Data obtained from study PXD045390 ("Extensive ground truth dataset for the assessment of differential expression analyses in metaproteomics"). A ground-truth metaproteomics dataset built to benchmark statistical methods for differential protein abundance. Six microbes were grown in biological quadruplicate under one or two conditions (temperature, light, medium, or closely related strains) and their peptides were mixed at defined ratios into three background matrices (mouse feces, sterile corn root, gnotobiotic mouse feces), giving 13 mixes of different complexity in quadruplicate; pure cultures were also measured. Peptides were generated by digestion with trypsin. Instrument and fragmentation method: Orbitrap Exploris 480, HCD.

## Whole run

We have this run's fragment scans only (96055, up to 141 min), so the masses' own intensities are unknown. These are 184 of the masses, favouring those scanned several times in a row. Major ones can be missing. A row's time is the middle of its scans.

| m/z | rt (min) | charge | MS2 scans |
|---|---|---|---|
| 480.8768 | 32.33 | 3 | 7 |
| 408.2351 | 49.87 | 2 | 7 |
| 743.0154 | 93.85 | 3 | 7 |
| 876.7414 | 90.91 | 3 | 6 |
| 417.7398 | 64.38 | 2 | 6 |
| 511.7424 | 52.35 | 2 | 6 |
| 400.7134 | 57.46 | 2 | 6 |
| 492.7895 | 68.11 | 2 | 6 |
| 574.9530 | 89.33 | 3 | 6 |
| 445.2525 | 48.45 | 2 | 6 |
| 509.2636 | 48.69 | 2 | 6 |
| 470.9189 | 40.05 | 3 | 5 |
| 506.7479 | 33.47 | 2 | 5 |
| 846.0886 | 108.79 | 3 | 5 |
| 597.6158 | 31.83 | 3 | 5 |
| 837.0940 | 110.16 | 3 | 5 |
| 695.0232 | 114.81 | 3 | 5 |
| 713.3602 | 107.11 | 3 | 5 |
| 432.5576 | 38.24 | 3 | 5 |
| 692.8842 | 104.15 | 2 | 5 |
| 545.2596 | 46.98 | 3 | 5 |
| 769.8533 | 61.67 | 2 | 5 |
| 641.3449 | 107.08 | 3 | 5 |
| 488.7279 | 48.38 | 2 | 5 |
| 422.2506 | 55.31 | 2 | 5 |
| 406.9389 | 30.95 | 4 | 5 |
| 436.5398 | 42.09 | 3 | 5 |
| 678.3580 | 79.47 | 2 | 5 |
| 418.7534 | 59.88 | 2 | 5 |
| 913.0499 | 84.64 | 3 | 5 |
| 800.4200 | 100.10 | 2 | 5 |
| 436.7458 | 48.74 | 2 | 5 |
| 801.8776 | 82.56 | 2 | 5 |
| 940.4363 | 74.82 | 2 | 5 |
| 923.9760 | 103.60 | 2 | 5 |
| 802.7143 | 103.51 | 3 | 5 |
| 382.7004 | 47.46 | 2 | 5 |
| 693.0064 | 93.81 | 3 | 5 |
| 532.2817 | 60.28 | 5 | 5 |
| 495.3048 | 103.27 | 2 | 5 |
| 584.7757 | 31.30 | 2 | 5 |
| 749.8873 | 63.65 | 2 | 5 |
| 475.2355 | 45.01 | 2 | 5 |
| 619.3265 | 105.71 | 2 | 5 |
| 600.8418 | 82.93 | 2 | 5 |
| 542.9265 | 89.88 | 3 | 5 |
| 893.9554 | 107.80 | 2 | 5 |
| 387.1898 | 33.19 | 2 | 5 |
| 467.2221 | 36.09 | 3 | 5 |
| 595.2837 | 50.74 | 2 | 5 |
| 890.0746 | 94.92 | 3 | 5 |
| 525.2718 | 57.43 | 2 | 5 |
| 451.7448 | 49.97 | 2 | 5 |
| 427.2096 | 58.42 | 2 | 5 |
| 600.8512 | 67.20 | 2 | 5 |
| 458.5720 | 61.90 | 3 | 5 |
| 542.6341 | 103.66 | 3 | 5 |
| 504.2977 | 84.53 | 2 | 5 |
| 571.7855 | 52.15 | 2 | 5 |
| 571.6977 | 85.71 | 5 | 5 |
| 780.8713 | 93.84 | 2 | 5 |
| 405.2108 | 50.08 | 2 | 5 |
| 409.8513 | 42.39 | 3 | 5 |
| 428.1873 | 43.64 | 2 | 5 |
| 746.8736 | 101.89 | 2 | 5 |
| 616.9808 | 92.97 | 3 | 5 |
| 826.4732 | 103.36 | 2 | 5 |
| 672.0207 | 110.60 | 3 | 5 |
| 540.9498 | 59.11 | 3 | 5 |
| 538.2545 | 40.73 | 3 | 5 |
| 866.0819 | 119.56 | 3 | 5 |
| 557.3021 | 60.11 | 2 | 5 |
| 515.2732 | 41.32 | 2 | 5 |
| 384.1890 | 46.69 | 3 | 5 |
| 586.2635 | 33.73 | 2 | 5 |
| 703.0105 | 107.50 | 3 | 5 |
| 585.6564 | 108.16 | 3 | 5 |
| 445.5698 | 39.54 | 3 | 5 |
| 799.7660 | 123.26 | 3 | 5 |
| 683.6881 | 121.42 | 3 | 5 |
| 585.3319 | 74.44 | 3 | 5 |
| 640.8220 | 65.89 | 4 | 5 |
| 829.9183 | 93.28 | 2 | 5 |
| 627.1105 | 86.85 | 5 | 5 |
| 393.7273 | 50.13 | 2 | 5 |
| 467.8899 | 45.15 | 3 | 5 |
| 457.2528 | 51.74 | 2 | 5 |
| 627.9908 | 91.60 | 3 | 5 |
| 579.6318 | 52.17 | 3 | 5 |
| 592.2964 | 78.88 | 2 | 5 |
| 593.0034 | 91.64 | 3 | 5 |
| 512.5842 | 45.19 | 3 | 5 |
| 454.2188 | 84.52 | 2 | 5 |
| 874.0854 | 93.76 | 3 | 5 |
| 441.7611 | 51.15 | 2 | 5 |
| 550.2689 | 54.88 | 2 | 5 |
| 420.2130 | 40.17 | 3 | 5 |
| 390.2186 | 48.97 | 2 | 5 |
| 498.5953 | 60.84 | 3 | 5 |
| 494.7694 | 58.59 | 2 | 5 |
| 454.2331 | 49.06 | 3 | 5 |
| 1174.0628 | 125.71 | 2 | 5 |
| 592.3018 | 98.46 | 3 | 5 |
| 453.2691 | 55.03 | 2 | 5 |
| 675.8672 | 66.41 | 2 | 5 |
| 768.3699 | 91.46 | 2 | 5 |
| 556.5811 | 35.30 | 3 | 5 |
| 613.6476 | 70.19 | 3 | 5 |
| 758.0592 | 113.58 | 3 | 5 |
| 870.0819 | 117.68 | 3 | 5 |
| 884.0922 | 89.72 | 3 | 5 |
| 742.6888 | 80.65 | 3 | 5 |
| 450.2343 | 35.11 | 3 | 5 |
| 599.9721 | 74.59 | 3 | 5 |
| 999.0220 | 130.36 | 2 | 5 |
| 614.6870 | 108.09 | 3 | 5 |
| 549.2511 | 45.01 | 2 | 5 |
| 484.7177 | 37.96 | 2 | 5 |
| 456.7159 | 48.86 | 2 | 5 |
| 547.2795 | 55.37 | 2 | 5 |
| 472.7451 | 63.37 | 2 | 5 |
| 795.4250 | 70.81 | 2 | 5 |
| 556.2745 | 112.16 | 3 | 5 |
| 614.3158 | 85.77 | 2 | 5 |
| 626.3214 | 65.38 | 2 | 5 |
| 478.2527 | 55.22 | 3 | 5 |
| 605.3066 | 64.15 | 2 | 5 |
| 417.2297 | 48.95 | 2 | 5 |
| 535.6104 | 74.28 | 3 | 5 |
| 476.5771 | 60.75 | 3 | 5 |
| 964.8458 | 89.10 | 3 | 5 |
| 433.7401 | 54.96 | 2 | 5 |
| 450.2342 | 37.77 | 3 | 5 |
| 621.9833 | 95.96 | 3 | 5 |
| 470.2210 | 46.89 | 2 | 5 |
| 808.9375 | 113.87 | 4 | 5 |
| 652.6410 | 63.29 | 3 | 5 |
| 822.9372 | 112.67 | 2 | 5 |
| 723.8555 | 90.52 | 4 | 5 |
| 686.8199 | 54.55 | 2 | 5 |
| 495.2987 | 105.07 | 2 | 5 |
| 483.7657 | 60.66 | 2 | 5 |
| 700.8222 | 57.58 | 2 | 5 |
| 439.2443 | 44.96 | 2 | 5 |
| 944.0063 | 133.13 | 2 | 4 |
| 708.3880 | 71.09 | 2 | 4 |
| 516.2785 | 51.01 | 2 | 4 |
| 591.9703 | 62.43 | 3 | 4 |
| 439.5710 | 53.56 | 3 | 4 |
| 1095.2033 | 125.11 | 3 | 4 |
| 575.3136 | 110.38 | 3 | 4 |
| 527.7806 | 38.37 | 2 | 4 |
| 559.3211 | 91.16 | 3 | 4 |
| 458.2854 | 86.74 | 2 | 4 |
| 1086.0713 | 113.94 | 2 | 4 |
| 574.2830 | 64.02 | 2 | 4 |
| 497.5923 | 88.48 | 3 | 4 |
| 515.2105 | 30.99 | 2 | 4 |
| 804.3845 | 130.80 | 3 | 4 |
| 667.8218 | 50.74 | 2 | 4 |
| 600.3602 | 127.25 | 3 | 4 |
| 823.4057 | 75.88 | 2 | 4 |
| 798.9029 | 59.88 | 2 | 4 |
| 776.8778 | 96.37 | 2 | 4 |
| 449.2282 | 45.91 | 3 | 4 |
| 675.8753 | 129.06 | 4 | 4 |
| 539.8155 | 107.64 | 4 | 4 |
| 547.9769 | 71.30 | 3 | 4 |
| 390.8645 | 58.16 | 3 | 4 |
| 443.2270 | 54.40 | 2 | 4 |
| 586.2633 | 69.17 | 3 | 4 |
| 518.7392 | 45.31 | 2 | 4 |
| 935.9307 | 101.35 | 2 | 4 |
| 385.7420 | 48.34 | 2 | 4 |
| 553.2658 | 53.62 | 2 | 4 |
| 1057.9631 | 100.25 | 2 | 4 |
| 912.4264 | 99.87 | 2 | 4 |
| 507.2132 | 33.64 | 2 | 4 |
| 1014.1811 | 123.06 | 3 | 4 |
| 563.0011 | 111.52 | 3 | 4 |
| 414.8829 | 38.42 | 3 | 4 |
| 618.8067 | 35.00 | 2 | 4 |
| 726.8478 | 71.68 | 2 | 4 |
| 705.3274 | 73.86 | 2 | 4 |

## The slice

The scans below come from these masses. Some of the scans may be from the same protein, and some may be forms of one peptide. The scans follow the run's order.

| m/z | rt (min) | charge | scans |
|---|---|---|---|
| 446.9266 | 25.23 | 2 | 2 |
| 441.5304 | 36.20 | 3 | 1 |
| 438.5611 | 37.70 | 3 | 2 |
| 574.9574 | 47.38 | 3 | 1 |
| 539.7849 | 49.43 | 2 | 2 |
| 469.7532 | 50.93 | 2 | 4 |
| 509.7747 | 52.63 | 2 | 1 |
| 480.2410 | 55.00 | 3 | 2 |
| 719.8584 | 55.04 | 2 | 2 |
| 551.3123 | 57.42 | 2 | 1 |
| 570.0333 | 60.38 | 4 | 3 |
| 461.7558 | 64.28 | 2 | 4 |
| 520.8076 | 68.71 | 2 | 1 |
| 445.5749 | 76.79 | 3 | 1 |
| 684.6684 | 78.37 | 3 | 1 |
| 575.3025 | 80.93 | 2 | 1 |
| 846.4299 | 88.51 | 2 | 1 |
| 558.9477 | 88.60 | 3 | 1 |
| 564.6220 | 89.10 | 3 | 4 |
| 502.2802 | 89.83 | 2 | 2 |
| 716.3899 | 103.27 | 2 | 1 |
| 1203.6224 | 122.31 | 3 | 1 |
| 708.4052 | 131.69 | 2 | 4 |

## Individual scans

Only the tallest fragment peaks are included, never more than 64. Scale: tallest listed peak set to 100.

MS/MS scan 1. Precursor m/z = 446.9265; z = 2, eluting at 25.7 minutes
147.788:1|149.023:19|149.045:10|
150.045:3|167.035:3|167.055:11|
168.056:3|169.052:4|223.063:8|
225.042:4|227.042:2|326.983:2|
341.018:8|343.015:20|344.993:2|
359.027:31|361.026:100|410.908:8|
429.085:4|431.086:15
Sequence: no peptide assigned

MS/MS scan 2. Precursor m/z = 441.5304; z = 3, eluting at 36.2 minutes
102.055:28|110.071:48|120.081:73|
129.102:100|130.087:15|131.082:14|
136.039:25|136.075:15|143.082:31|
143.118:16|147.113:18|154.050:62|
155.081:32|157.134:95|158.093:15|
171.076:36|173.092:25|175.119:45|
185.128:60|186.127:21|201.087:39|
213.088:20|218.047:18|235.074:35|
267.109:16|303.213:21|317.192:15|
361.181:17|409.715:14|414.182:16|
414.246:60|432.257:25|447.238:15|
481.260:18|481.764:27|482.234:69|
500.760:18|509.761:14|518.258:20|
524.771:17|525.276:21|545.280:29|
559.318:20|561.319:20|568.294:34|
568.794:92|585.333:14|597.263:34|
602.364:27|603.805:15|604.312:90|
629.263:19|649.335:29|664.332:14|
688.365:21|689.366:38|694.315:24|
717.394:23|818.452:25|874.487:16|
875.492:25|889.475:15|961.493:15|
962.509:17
Sequence: FEHSQPDGSYR (90%)
Source protein: Alpha-galactosidase (pRL110247, Q1M6D9, Rhizobium johnstonii)
Peaks accounted for: 102.055 is imm. E; 110.071 is imm. H; 120.081 is imm. F; 136.075 is imm. Y; 158.093 is y1-NH3; 175.119 is y1; 414.182 is b3; 482.234 is y4; 597.263 is y5; 629.263 is b5; 694.315 is y6

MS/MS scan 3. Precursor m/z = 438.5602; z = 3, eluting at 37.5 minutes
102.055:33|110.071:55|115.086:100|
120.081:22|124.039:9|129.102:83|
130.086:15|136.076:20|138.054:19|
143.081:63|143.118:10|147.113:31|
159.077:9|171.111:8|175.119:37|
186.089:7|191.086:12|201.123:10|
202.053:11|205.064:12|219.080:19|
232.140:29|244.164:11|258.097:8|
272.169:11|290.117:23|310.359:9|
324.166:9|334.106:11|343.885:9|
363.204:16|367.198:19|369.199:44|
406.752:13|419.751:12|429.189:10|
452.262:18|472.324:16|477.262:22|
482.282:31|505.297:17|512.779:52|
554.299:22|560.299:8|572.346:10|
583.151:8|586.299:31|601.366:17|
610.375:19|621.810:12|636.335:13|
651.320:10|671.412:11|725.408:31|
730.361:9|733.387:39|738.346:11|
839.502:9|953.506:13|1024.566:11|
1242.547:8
Sequence: AAM[Oxidation]ADIDKIHGR (99%)
Source protein: Gluconate 5-dehydrogenase (RL2835, Q1MFE9, Rhizobium johnstonii)
Peaks accounted for: 110.071 is imm. H; 115.086 is a2; 143.081 is b2; 175.119 is y1; 191.086 is int(AM[Oxidation]-CO); 219.080 is int(AM[Oxidation]); 232.140 is y2; 290.117 is b3; 334.106 is int(M[Oxidation]AD); 363.204 is y6 2+; 369.199 is y3; 419.751 is y7 2+; 477.262 is y8 2+; 482.282 is y4; 512.779 is y9 2+; 554.299 is y10-CH4SO 2+; 586.299 is y10 2+; 610.375 is y5; 621.810 is y11 2+; 725.408 is y6; 953.506 is y8; 1024.566 is y9
Likely interfering peptide: KSVHEPMSTGLK [z=3] - 147.113 is y1; 452.262 is b4; 505.297 is y5; 636.335 is y6; 733.387 is y7

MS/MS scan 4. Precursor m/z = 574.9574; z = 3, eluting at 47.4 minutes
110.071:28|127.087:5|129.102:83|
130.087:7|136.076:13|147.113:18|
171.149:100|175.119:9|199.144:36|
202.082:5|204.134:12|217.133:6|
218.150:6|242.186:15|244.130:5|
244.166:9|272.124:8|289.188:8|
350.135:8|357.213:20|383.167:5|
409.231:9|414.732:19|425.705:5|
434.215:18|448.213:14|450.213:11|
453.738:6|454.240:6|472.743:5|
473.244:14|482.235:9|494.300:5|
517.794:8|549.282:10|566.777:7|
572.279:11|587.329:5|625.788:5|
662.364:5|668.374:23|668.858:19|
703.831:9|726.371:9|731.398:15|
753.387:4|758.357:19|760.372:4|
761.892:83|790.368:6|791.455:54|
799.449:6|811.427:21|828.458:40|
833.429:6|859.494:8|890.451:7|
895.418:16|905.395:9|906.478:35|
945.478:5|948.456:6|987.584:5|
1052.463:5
Sequence: QRGTEWHPGSNVGLGK (99%)
Source protein: Large ribosomal subunit protein bL27 (rpmA, Q1MA80, Rhizobium johnstonii)
Peaks accounted for: 110.071 is imm. H; 129.102 is y1-H2O; 130.087 is y1-NH3; 147.113 is y1; 204.134 is y2; 357.213 is y4-NH3; 414.732 is y9 2+; 448.213 is b7 2+; 572.279 is b5; 625.788 is b11 2+; 703.831 is b13 2+; 731.398 is y8; 758.357 is b6; 760.372 is b14 2+; 811.427 is y9-NH3; 828.458 is y9; 895.418 is b7

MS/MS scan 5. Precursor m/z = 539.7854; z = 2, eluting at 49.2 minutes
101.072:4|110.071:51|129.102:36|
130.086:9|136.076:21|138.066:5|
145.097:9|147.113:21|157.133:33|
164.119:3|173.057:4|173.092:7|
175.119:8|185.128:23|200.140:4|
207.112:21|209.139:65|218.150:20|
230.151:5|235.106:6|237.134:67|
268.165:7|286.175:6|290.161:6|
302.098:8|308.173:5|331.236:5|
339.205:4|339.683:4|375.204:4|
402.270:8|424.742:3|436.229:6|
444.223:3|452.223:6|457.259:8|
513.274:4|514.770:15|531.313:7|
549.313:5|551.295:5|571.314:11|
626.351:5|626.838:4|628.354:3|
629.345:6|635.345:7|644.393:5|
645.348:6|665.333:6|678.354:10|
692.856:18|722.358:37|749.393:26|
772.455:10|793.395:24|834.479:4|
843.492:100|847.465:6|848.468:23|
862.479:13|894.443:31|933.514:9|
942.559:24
Sequence: ALTAGNVNYR (99%)
Source protein: Large ribosomal subunit protein bL27 (rpmA, Q1MA80, Rhizobium johnstonii)
Peaks accounted for: 136.076 is imm. Y; 157.133 is a2; 175.119 is y1; 185.128 is b2; 268.165 is b3-H2O; 286.175 is b3; 339.205 is b4-H2O; 452.223 is y3; 551.295 is y4; 665.333 is y5; 722.358 is y6; 793.395 is y7; 894.443 is y8

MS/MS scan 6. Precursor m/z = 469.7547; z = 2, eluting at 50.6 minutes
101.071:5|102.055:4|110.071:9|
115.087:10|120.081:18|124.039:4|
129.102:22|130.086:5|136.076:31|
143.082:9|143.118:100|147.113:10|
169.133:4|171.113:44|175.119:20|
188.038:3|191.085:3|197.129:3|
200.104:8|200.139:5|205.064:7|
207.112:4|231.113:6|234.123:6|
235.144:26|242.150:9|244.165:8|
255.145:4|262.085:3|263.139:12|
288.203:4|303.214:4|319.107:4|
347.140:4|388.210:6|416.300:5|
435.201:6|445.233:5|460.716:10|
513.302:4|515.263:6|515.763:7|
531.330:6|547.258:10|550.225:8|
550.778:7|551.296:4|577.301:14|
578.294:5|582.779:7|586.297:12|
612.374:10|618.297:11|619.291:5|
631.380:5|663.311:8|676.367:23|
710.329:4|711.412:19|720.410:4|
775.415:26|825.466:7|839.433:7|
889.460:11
Sequence: VYVSVM[Oxidation]PK (99%)
Source protein: Large ribosomal subunit protein bL27 (rpmA, Q1MA80, Rhizobium johnstonii)
Peaks accounted for: 129.102 is y1-H2O; 130.086 is y1-NH3; 136.076 is imm. Y; 147.113 is y1; 235.144 is a2; 244.165 is y2; 263.139 is b2; 513.302 is y5-CH4SO; 577.301 is y5; 612.374 is y6-CH4SO; 676.367 is y6; 839.433 is y7
Likely interfering peptide: AVAAGM[Oxidation]NPM[Oxidation]DLKR [z=3] - 171.113 is b2; 175.119 is y1; 242.150 is b3; 303.214 is y2; 416.300 is y3; 775.415 is y6; 889.460 is y7

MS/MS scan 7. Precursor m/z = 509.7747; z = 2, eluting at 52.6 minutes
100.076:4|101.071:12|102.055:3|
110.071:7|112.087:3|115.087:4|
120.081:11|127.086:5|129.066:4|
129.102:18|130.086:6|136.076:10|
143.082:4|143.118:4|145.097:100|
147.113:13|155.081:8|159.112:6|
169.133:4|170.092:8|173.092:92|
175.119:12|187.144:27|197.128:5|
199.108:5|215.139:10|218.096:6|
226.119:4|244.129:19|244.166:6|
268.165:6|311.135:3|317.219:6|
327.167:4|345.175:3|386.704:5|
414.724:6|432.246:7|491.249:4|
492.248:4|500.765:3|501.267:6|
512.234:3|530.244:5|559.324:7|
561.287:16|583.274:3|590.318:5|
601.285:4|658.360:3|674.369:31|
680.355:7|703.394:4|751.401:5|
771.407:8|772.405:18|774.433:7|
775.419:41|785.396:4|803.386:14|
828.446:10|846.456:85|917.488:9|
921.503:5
Sequence: TAATLEDAVK (99%)
Source protein: Gluconate 5-dehydrogenase (RL2835, Q1MFE9, Rhizobium johnstonii)
Peaks accounted for: 102.055 is imm. E; 115.087 is int(AA-CO); 129.102 is y1-H2O; 130.086 is y1-NH3; 143.082 is int(AA); 145.097 is a2; 147.113 is y1; 155.081 is b2-H2O; 173.092 is b2; 187.144 is int(TL-CO); 197.128 is int(TL-H2O); 215.139 is int(TL); 226.119 is b3-H2O; 244.129 is b3; 317.219 is y3; 327.167 is b4-H2O; 345.175 is b4; 414.724 is y8-H2O 2+; 432.246 is y4; 500.765 is prec-H2O 2+; 501.267 is prec-NH3 2+; 561.287 is y5; 674.369 is y6; 775.419 is y7; 828.446 is y8-H2O; 846.456 is y8; 917.488 is y9

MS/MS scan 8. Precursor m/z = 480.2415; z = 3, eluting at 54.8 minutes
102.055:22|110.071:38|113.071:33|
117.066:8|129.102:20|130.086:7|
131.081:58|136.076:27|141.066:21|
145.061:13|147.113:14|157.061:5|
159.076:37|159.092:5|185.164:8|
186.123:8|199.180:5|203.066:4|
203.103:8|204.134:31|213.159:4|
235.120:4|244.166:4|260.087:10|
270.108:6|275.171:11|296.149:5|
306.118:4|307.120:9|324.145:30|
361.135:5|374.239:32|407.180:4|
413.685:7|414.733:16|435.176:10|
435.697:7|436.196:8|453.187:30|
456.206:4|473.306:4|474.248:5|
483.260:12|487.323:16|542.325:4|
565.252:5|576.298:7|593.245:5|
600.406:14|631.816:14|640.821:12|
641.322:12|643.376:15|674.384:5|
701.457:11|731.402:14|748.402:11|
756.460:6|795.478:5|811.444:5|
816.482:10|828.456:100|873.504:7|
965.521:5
Relative to scan 4, this peptide measures about 284.15 Da lighter. Shared peaks include that scan's y1, y2, y8, y9 and y9 2+.
Sequence: GTEWHPGSNVGLGK (99%)
Source protein: Large ribosomal subunit protein bL27 (rpmA, Q1MA80, Rhizobium johnstonii)
Peaks accounted for: 102.055 is imm. E; 110.071 is imm. H; 129.102 is y1-H2O; 130.086 is y1-NH3; 131.081 is a2; 141.066 is b2-H2O; 147.113 is y1; 159.076 is b2; 159.092 is imm. W; 186.123 is y2-H2O; 204.134 is y2; 235.120 is int(HP); 270.108 is b3-H2O; 296.149 is int(WH-CO); 324.145 is int(WH); 374.239 is y4; 414.733 is y9 2+; 435.176 is int(EWH-H2O); 453.187 is int(EWH); 473.306 is y5; 474.248 is y10-H2O 2+; 483.260 is y10 2+; 576.298 is y11 2+; 593.245 is b5-H2O; 631.816 is y12-H2O 2+; 640.821 is y12 2+; 641.322 is y12 2+ isotope; 674.384 is y7; 731.402 is y8; 828.456 is y9; 965.521 is y10
Likely interfering peptide: SGDTLIVAGK [z=2] - 145.061 is b2; 260.087 is b3; 275.171 is y3; 361.135 is b4; 487.323 is y5; 600.406 is y6; 701.457 is y7; 816.482 is y8; 873.504 is y9

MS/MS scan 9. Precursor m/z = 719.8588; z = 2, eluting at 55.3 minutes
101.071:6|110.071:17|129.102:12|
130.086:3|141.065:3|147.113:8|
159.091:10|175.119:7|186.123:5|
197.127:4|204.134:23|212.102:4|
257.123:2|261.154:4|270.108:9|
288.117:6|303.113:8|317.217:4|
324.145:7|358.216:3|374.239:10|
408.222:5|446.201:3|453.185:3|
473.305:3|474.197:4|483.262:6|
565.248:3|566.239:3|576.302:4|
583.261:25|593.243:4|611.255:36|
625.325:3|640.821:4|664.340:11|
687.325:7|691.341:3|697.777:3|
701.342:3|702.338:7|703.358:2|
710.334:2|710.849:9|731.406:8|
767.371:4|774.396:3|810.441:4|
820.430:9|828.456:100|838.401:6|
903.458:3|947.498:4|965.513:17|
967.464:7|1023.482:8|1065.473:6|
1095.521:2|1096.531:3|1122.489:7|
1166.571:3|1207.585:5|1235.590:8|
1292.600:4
The same neutral mass as scan 8, in a different charge state and at about the same time. The peaks in common include that scan's y4, y5, y8, y9, y10, y10 2+, y11 2+ and y12 2+.
Sequence: GTEWHPGSNVGLGK (99%)
Source protein: Large ribosomal subunit protein bL27 (rpmA, Q1MA80, Rhizobium johnstonii)
Peaks accounted for: 110.071 is imm. H; 129.102 is y1-H2O; 130.086 is y1-NH3; 141.065 is b2-H2O; 147.113 is y1; 159.091 is imm. W; 186.123 is y2-H2O; 204.134 is y2; 270.108 is b3-H2O; 288.117 is b3; 317.217 is y3; 324.145 is int(WH); 374.239 is y4; 446.201 is a4; 453.185 is int(EWH); 473.305 is y5; 474.197 is b4; 483.262 is y10 2+; 576.302 is y11 2+; 583.261 is a5; 593.243 is b5-H2O; 611.255 is b5; 640.821 is y12 2+; 691.341 is y13 2+; 710.849 is prec-H2O 2+; 731.406 is y8; 810.441 is y9-H2O; 828.456 is y9; 947.498 is y10-H2O; 965.513 is y10; 1065.473 is b10; 1122.489 is b11; 1207.585 is a12; 1235.590 is b12; 1292.600 is b13

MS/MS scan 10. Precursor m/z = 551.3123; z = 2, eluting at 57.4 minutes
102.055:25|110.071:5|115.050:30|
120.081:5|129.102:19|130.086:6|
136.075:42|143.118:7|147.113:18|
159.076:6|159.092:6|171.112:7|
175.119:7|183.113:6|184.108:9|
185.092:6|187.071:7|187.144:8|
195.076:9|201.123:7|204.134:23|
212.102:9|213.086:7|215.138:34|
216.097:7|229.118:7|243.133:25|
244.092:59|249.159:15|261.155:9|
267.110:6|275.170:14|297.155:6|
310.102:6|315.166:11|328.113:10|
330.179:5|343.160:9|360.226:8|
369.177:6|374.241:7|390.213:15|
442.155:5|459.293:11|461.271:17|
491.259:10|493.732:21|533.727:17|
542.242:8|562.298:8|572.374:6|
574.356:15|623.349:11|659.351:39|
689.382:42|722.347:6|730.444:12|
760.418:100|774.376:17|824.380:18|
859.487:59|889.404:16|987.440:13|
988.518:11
Sequence: LEESAIVVNK (99%)
Source protein: Alpha-galactosidase (pRL110247, Q1M6D9, Rhizobium johnstonii)
Peaks accounted for: 102.055 is imm. E; 129.102 is y1-H2O; 130.086 is y1-NH3; 147.113 is y1; 215.138 is a2; 243.133 is b2; 261.155 is y2; 360.226 is y3; 459.293 is y4; 572.374 is y5; 730.444 is y7; 859.487 is y8
Likely interfering peptide: NPDDPATWGK [z=2] - 204.134 is y2; 212.102 is b2; 390.213 is y3; 442.155 is b4; 491.259 is y4; 562.298 is y5; 659.351 is y6; 774.376 is y7; 889.404 is y8

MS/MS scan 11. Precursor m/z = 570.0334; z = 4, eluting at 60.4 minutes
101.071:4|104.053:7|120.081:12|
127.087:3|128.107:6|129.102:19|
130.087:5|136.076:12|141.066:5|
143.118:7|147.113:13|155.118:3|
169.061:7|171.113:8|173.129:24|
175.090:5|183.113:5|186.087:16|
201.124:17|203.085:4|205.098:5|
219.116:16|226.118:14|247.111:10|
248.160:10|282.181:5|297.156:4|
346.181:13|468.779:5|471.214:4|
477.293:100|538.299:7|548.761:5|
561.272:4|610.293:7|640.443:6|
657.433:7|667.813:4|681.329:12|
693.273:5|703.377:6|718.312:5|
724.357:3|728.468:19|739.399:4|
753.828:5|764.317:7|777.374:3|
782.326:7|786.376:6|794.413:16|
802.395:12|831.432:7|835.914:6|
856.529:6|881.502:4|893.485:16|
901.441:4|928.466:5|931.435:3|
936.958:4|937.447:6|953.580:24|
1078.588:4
Sequence: no peptide assigned
Several fragments fit a peptide of similar m/z: ANPQAVQALVK [z=2] - 147.113 is y1; 186.087 is b2; 657.433 is y6; 728.468 is y7; 856.529 is y8; 893.485 is b9; 953.580 is y9

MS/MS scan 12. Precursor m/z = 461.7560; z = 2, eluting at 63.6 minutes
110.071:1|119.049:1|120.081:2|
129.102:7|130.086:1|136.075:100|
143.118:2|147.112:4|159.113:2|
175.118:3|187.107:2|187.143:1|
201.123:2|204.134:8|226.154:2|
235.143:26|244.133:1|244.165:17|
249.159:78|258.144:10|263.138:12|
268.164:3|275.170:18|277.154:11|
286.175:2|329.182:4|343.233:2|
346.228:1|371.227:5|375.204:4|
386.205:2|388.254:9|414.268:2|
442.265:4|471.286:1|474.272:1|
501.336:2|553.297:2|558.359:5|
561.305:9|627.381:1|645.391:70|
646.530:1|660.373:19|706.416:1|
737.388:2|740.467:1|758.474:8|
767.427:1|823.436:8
Compared with scan 6, the neutral mass is about 16.00 Da lighter. The peaks in common include that scan's b2, y1 and y2. Moved by the same mass: scan 6's y5 to 561.305, y6 to 660.373, y7 to 823.436.
Sequence: VYVSVMPK (99%)
Source protein: Large ribosomal subunit protein bL27 (rpmA, Q1MA80, Rhizobium johnstonii)
Peaks accounted for: 129.102 is y1-H2O; 130.086 is y1-NH3; 136.075 is imm. Y; 147.112 is y1; 159.113 is int(VS-CO); 187.107 is int(VS); 226.154 is y2-H2O; 235.143 is a2; 244.165 is y2; 263.138 is b2; 268.164 is int(VSV-H2O); 286.175 is int(VSV); 375.204 is y3; 474.272 is y4; 561.305 is y5; 660.373 is y6; 823.436 is y7
Likely interfering peptide: YISGIIAGK [z=2] - 204.134 is y2; 275.170 is y3; 277.154 is b2; 388.254 is y4; 501.336 is y5; 558.359 is y6; 645.391 is y7; 758.474 is y8

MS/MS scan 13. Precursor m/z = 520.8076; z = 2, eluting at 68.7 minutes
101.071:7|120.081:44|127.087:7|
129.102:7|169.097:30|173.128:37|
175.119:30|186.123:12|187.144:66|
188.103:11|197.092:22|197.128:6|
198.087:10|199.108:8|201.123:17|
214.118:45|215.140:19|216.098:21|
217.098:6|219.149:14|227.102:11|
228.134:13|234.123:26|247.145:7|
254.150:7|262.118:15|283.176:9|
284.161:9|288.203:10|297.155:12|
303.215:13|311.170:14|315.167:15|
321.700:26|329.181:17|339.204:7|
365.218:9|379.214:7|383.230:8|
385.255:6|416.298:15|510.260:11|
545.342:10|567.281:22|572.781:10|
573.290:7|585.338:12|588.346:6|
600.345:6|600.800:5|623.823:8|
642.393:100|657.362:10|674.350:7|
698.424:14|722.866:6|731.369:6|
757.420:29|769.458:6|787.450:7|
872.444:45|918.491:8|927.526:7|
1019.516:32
Sequence: IGTALAEPLR (90%)
Source protein: Glutathione import ATP-binding protein GsiA (RL2342, Q1MGT6, Rhizobium johnstonii)
Peaks accounted for: 175.119 is y1; 254.150 is b3-H2O; 284.161 is y5-H2O 2+; 288.203 is y2; 385.255 is y3; 585.338 is y5; 698.424 is y6; 769.458 is y7; 927.526 is y9
Likely interfering peptide: VNTINFDDPEKIR [z=3] - 214.118 is b2; 315.167 is b3; 416.298 is y3; 545.342 is y4; 642.393 is y5; 757.420 is y6; 872.444 is y7; 1019.516 is y8

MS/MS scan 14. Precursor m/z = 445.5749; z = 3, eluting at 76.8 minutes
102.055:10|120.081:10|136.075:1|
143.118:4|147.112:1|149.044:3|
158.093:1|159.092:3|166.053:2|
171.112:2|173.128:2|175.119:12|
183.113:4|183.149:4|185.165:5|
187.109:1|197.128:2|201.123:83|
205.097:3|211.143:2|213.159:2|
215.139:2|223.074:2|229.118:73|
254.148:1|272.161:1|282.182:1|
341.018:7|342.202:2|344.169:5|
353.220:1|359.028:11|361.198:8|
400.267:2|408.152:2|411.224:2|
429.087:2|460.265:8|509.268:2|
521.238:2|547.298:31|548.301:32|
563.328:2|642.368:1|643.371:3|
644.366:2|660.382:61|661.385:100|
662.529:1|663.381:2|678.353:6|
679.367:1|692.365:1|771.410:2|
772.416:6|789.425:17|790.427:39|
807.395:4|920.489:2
Sequence: FGIPLDEYPKR (90%)
Source protein: Alpha-galactosidase (pRL110247, Q1M6D9, Rhizobium johnstonii)
Peaks accounted for: 102.055 is imm. E; 120.081 is imm. F; 136.075 is imm. Y; 158.093 is y1-NH3; 175.119 is y1; 205.097 is b2; 400.267 is y3; 509.268 is y8 2+; 563.328 is y4; 692.365 is y5; 807.395 is y6; 920.489 is y7
Likely interfering peptide: VELSVWR [z=2] - 229.118 is b2; 342.202 is b3; 361.198 is y2; 460.265 is y3; 547.298 is y4; 660.382 is y5; 789.425 is y6

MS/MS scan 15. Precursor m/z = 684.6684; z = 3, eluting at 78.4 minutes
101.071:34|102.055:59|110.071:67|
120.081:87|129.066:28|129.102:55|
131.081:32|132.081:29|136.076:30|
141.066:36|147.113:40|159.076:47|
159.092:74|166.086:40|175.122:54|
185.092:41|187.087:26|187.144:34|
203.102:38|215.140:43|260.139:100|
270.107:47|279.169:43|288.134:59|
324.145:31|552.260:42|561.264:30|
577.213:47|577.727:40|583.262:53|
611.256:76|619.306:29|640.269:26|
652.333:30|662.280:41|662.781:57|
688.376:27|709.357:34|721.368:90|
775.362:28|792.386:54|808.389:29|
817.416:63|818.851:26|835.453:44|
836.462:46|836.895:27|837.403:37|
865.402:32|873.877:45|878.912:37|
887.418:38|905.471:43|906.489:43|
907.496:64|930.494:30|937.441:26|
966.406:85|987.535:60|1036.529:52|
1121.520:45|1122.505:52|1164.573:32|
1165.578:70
Relative to scan 9, this peptide measures about 613.28 Da heavier. The peaks in common include scan 9's b5 and b11. Moved by the same mass: scan 9's y2 to 817.416 (y7 here), y3 to 930.494 (y8 here).
Sequence: GTEWHPGSNVGLGKDHTIF (99%)
Source protein: Large ribosomal subunit protein bL27 (rpmA, Q1MA80, Rhizobium johnstonii)
Peaks accounted for: 102.055 is imm. E; 110.071 is imm. H; 120.081 is imm. F; 131.081 is a2; 141.066 is b2-H2O; 159.076 is b2; 159.092 is imm. W; 166.086 is y1; 270.107 is b3-H2O; 279.169 is y2; 583.262 is a5; 611.256 is b5; 721.368 is y14 2+; 817.416 is y7; 836.895 is b16 2+; 837.403 is b16 2+ isotope; 878.912 is b17-NH3 2+; 887.418 is b17 2+; 930.494 is y8; 966.406 is b9; 1122.505 is b11

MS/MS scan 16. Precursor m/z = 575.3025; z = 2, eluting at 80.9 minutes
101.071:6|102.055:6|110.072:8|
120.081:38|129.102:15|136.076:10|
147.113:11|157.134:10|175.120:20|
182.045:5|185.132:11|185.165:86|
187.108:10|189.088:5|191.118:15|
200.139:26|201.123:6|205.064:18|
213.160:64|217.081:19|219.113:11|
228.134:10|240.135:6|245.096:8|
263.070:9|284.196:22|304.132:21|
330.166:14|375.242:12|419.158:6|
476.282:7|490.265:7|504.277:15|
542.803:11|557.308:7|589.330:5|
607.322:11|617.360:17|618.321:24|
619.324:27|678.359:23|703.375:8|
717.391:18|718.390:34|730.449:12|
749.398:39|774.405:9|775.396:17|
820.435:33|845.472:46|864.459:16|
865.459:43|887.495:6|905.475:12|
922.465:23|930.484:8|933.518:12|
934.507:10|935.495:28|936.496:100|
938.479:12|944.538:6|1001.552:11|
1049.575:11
Sequence: TDLAAAMTLSR (99%)
Source protein: Gluconate 5-dehydrogenase (RL2835, Q1MFE9, Rhizobium johnstonii)
Peaks accounted for: 175.120 is y1; 189.088 is a2; 217.081 is b2; 330.166 is b3; 476.282 is y4; 607.322 is y5; 678.359 is y6; 749.398 is y7; 820.435 is y8; 933.518 is y9
Likely interfering peptide: M[Oxidation]GVDLIETVR [z=2] - 205.064 is b2; 304.132 is b3; 419.158 is b4; 504.277 is y4; 617.360 is y5; 730.449 is y6; 845.472 is y7; 944.538 is y8

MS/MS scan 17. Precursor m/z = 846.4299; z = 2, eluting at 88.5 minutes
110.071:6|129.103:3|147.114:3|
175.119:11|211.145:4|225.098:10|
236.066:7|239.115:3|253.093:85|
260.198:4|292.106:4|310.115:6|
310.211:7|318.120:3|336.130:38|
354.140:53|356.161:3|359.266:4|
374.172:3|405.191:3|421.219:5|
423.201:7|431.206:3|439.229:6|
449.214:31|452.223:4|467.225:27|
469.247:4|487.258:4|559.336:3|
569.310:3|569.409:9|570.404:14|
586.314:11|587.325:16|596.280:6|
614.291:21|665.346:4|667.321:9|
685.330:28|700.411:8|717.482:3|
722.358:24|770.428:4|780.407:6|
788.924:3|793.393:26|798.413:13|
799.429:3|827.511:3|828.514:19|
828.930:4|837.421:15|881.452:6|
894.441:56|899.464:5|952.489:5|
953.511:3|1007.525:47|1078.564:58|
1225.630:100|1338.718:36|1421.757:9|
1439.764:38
Compared with scan 5, the neutral mass is about 613.29 Da heavier. Shared peaks include that scan's y1, y3, y6, y7 and y8. Moved by the same mass: scan 5's b2 to 798.413 (b7 here), b3 to 899.464 (b8 here).
Sequence: DHTIFALTAGNVNYR (99%)
Source protein: Large ribosomal subunit protein bL27 (rpmA, Q1MA80, Rhizobium johnstonii)
Peaks accounted for: 110.071 is imm. H; 175.119 is y1; 225.098 is a2; 239.115 is int(HT); 253.093 is b2; 336.130 is b3-H2O; 354.140 is b3; 439.229 is a4; 449.214 is b4-H2O; 452.223 is y3; 467.225 is b4; 596.280 is b5-H2O; 614.291 is b5; 667.321 is b6-H2O; 685.330 is b6; 722.358 is y6; 780.407 is b7-H2O; 793.393 is y7; 798.413 is b7; 837.421 is prec-H2O 2+; 881.452 is b8-H2O; 894.441 is y8; 899.464 is b8; 952.489 is b9-H2O; 1007.525 is y9; 1078.564 is y10; 1225.630 is y11; 1338.718 is y12; 1421.757 is y13-H2O; 1439.764 is y13

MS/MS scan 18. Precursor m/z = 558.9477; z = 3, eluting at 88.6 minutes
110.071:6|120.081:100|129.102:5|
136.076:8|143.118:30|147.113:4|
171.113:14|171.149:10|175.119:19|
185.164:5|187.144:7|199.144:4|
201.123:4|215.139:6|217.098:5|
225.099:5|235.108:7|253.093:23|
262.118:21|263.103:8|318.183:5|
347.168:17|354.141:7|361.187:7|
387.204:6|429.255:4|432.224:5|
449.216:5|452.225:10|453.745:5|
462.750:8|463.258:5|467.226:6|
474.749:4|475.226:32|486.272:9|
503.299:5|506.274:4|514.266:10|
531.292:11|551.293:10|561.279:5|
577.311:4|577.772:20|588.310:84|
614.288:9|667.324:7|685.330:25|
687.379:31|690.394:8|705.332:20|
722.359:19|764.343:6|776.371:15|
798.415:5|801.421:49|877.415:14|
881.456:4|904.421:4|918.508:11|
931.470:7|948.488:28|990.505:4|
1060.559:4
Against scan 17, the neutral mass is about 17.02 Da lighter. The peaks in common include that scan's b2, b3, b4, b5, b6, b7, y1 and y3. Moved by the same mass: scan 17's y6 to 705.332, y7 to 776.371, y8 to 877.415, y9 to 990.505.
Sequence: DHTIFALTAGN[Ammonia-loss]VNYR (70%)
Source protein: Large ribosomal subunit protein bL27 (rpmA, Q1MA80, Rhizobium johnstonii), if the peptide is right
Peaks accounted for: 110.071 is imm. H; 120.081 is imm. F; 136.076 is imm. Y; 175.119 is y1; 225.099 is a2; 253.093 is b2; 354.141 is b3; 449.216 is b4-H2O; 452.225 is y3; 467.226 is b4; 514.266 is b10 2+; 551.293 is y4; 614.288 is b5; 667.324 is b6-H2O; 685.330 is b6; 705.332 is y6; 776.371 is y7; 798.415 is b7; 877.415 is y8; 881.456 is b8-H2O; 990.505 is y9

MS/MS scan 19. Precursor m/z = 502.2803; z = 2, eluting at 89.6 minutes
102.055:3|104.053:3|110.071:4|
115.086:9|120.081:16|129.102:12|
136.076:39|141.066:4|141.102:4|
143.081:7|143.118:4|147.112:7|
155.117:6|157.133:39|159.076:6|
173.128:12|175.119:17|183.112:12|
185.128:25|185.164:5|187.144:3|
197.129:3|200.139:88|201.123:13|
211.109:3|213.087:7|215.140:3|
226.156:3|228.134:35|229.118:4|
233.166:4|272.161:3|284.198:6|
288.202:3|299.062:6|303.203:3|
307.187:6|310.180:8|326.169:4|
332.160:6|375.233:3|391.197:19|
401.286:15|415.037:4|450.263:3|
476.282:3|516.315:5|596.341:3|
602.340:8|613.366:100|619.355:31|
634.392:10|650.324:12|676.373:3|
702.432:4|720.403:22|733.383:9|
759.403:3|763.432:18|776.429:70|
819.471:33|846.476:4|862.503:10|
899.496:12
Sequence: NLYPDLLR (99%)
Source protein: Alpha-galactosidase (pRL110247, Q1M6D9, Rhizobium johnstonii)
Peaks accounted for: 136.076 is imm. Y; 175.119 is y1; 200.139 is a2; 201.123 is int(DL-CO); 211.109 is b2-NH3; 213.087 is int(PD); 228.134 is b2; 229.118 is int(DL); 288.202 is y2; 307.187 is y5 2+; 326.169 is int(PDL); 391.197 is b3; 401.286 is y3; 516.315 is y4; 596.341 is y5-NH3; 613.366 is y5; 759.403 is y6-NH3; 776.429 is y6
Likely interfering peptide: AAVEALFGVK [z=2] - 143.081 is b2; 147.112 is y1; 303.203 is y3; 634.392 is y6; 763.432 is y7; 862.503 is y8

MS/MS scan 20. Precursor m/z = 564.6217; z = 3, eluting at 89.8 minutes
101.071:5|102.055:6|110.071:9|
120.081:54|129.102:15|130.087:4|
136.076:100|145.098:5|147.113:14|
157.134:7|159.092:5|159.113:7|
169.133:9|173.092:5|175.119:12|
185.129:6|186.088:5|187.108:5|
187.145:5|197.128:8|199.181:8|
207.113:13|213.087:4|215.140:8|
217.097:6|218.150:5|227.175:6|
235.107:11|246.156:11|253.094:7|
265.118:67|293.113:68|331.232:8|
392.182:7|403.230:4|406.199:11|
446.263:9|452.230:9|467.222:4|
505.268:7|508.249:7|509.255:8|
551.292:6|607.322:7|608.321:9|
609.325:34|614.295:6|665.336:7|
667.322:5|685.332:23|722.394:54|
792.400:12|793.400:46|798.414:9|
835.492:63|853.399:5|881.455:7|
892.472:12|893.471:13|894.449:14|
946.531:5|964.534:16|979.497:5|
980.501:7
Same neutral mass as scan 17, at another charge. The peaks in common include scan 17's b4, b5, b6, b7, y1, y3, y7 and y8.
Sequence: DHTIFALTAGNVNYR (99%)
Source protein: Large ribosomal subunit protein bL27 (rpmA, Q1MA80, Rhizobium johnstonii)
Peaks accounted for: 110.071 is imm. H; 120.081 is imm. F; 136.076 is imm. Y; 175.119 is y1; 253.094 is b2; 452.230 is y3; 467.222 is b4; 505.268 is b10-H2O 2+; 551.292 is y4; 614.295 is b5; 665.336 is y5; 667.322 is b6-H2O; 685.332 is b6; 793.400 is y7; 798.414 is b7; 881.455 is b8-H2O; 894.449 is y8
Likely interfering peptide: YEIIYDLAK [z=2] - 147.113 is y1; 218.150 is y2; 293.113 is b2; 331.232 is y3; 406.199 is b3; 446.263 is y4; 609.325 is y5; 835.492 is y7; 964.534 is y8

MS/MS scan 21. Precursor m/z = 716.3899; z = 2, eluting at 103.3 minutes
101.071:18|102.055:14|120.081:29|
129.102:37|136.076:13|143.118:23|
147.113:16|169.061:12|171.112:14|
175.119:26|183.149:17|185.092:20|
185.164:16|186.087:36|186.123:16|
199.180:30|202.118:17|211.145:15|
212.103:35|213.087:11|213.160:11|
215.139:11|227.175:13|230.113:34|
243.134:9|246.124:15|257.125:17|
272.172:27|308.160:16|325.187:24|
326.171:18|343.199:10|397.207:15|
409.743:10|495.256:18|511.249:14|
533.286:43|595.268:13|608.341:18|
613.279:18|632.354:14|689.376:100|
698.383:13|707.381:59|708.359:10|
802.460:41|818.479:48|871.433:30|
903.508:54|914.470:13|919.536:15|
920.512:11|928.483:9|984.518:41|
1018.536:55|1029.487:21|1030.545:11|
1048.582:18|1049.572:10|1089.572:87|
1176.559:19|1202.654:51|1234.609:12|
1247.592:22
Sequence: QTIADTLGVGGIMR (90%)
Source protein: Alpha-galactosidase (pRL110247, Q1M6D9, Rhizobium johnstonii)
Peaks accounted for: 101.071 is a1; 175.119 is y1; 202.118 is a2; 212.103 is b2-H2O; 213.087 is b2-NH3; 215.139 is int(TI); 230.113 is b2; 325.187 is b3-H2O; 326.171 is b3-NH3; 343.199 is b3; 397.207 is b4-NH3; 511.249 is b5-H2O; 533.286 is y5; 613.279 is b6-NH3; 632.354 is y6; 689.376 is y7; 707.381 is prec-H2O 2+; 802.460 is y8; 903.508 is y9; 1018.536 is y10; 1089.572 is y11; 1202.654 is y12
Likely interfering peptide: GLMAKPSGEIIETPIISNFK [z=3] - 147.113 is y1; 171.112 is b2; 495.256 is y4; 608.341 is y5; 818.479 is y7; 871.433 is b9; 984.518 is b10

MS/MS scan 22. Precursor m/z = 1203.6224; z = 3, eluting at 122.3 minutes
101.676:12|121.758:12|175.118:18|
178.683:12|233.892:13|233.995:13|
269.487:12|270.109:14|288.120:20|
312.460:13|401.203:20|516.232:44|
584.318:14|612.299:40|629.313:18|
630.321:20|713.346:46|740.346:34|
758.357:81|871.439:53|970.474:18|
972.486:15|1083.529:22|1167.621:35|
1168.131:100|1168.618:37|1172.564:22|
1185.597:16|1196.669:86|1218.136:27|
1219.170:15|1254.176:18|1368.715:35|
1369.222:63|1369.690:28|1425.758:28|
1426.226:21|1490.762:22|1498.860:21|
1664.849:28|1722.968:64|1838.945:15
Sequence: unidentified

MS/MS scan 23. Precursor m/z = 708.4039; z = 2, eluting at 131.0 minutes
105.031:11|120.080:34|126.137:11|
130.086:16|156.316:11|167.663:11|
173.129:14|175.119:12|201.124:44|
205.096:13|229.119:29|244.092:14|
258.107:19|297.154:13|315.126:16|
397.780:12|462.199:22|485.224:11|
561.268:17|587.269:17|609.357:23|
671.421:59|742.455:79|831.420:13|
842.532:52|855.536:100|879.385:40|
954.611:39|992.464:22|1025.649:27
Sequence: FGGEAVIAGNIIVR (65%) / FGGEAVIAGNILVR (35%)
Mass alone cannot separate the I and L versions.
Source protein: Large ribosomal subunit protein bL27 (rpmA, Q1MA80, Rhizobium johnstonii)
Peaks accounted for under the best match: 120.080 is imm. F; 175.119 is y1; 205.096 is b2; 244.092 is int(GGE); 258.107 is int(GEA); 462.199 is b5; 561.268 is b6; 671.421 is y6; 742.455 is y7; 855.536 is y8; 954.611 is y9; 1025.649 is y10

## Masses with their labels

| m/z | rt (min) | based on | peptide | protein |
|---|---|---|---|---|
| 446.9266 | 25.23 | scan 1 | unknown | - |
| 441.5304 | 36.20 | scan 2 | FEHSQPDGSYR | Alpha-galactosidase (Q1M6D9) |
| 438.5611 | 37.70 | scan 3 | AAM[Oxidation]ADIDKIHGR | Gluconate 5-dehydrogenase (Q1MFE9) |
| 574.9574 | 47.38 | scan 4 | QRGTEWHPGSNVGLGK | rpmA |
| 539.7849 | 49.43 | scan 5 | ALTAGNVNYR | rpmA |
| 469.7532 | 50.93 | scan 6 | VYVSVM[Oxidation]PK | rpmA |
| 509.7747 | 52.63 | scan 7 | TAATLEDAVK | Gluconate 5-dehydrogenase (Q1MFE9) |
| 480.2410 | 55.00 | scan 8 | GTEWHPGSNVGLGK | rpmA |
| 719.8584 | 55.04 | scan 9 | GTEWHPGSNVGLGK | rpmA |
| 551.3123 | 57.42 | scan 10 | LEESAIVVNK | Alpha-galactosidase (Q1M6D9) |
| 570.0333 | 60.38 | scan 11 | unknown | - |
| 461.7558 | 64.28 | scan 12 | VYVSVMPK | rpmA |
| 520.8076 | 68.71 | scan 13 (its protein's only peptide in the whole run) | IGTALAEPLR | Glutathione import ATP-binding protein GsiA (Q1MGT6) (rests on one peptide) |
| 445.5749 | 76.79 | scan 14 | FGIPLDEYPKR | Alpha-galactosidase (Q1M6D9) |
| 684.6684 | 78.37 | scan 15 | GTEWHPGSNVGLGKDHTIF | rpmA |
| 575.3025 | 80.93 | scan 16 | TDLAAAMTLSR | Gluconate 5-dehydrogenase (Q1MFE9) |
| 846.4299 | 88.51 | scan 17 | DHTIFALTAGNVNYR | rpmA |
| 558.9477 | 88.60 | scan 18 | DHTIFALTAGN[Ammonia-loss]VNYR (uncertain) | rpmA, if the peptide is right |
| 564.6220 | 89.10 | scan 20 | DHTIFALTAGNVNYR | rpmA |
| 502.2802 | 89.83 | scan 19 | NLYPDLLR | Alpha-galactosidase (Q1M6D9) |
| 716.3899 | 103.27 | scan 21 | QTIADTLGVGGIMR | Alpha-galactosidase (Q1M6D9) |
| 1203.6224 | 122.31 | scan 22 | unknown | - |
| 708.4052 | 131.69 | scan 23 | FGGEAVIAGNIIVR (I or L uncertain) | rpmA |

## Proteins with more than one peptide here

- Scans 2, 10, 14, 19 and 21: 5 peptides of Alpha-galactosidase (pRL110247, Q1M6D9, Rhizobium johnstonii). These scans cover residues 46-55, 109-122, 210-228 and 286-296 of its 456 residues.
- Scans 3, 7 and 16: 3 peptides of Gluconate 5-dehydrogenase (RL2835, Q1MFE9, Rhizobium johnstonii). These scans cover residues 44-53, 77-88 and 118-128 of its 256 residues.
- Scans 4, 5, 6, 8, 9, 12, 15, 17, 20 and 23: 7 peptides of Large ribosomal subunit protein bL27 (rpmA, Q1MA80, Rhizobium johnstonii). These scans cover residues 26-70 and 77-84 of its 89 residues. Scan 18 may belong here too.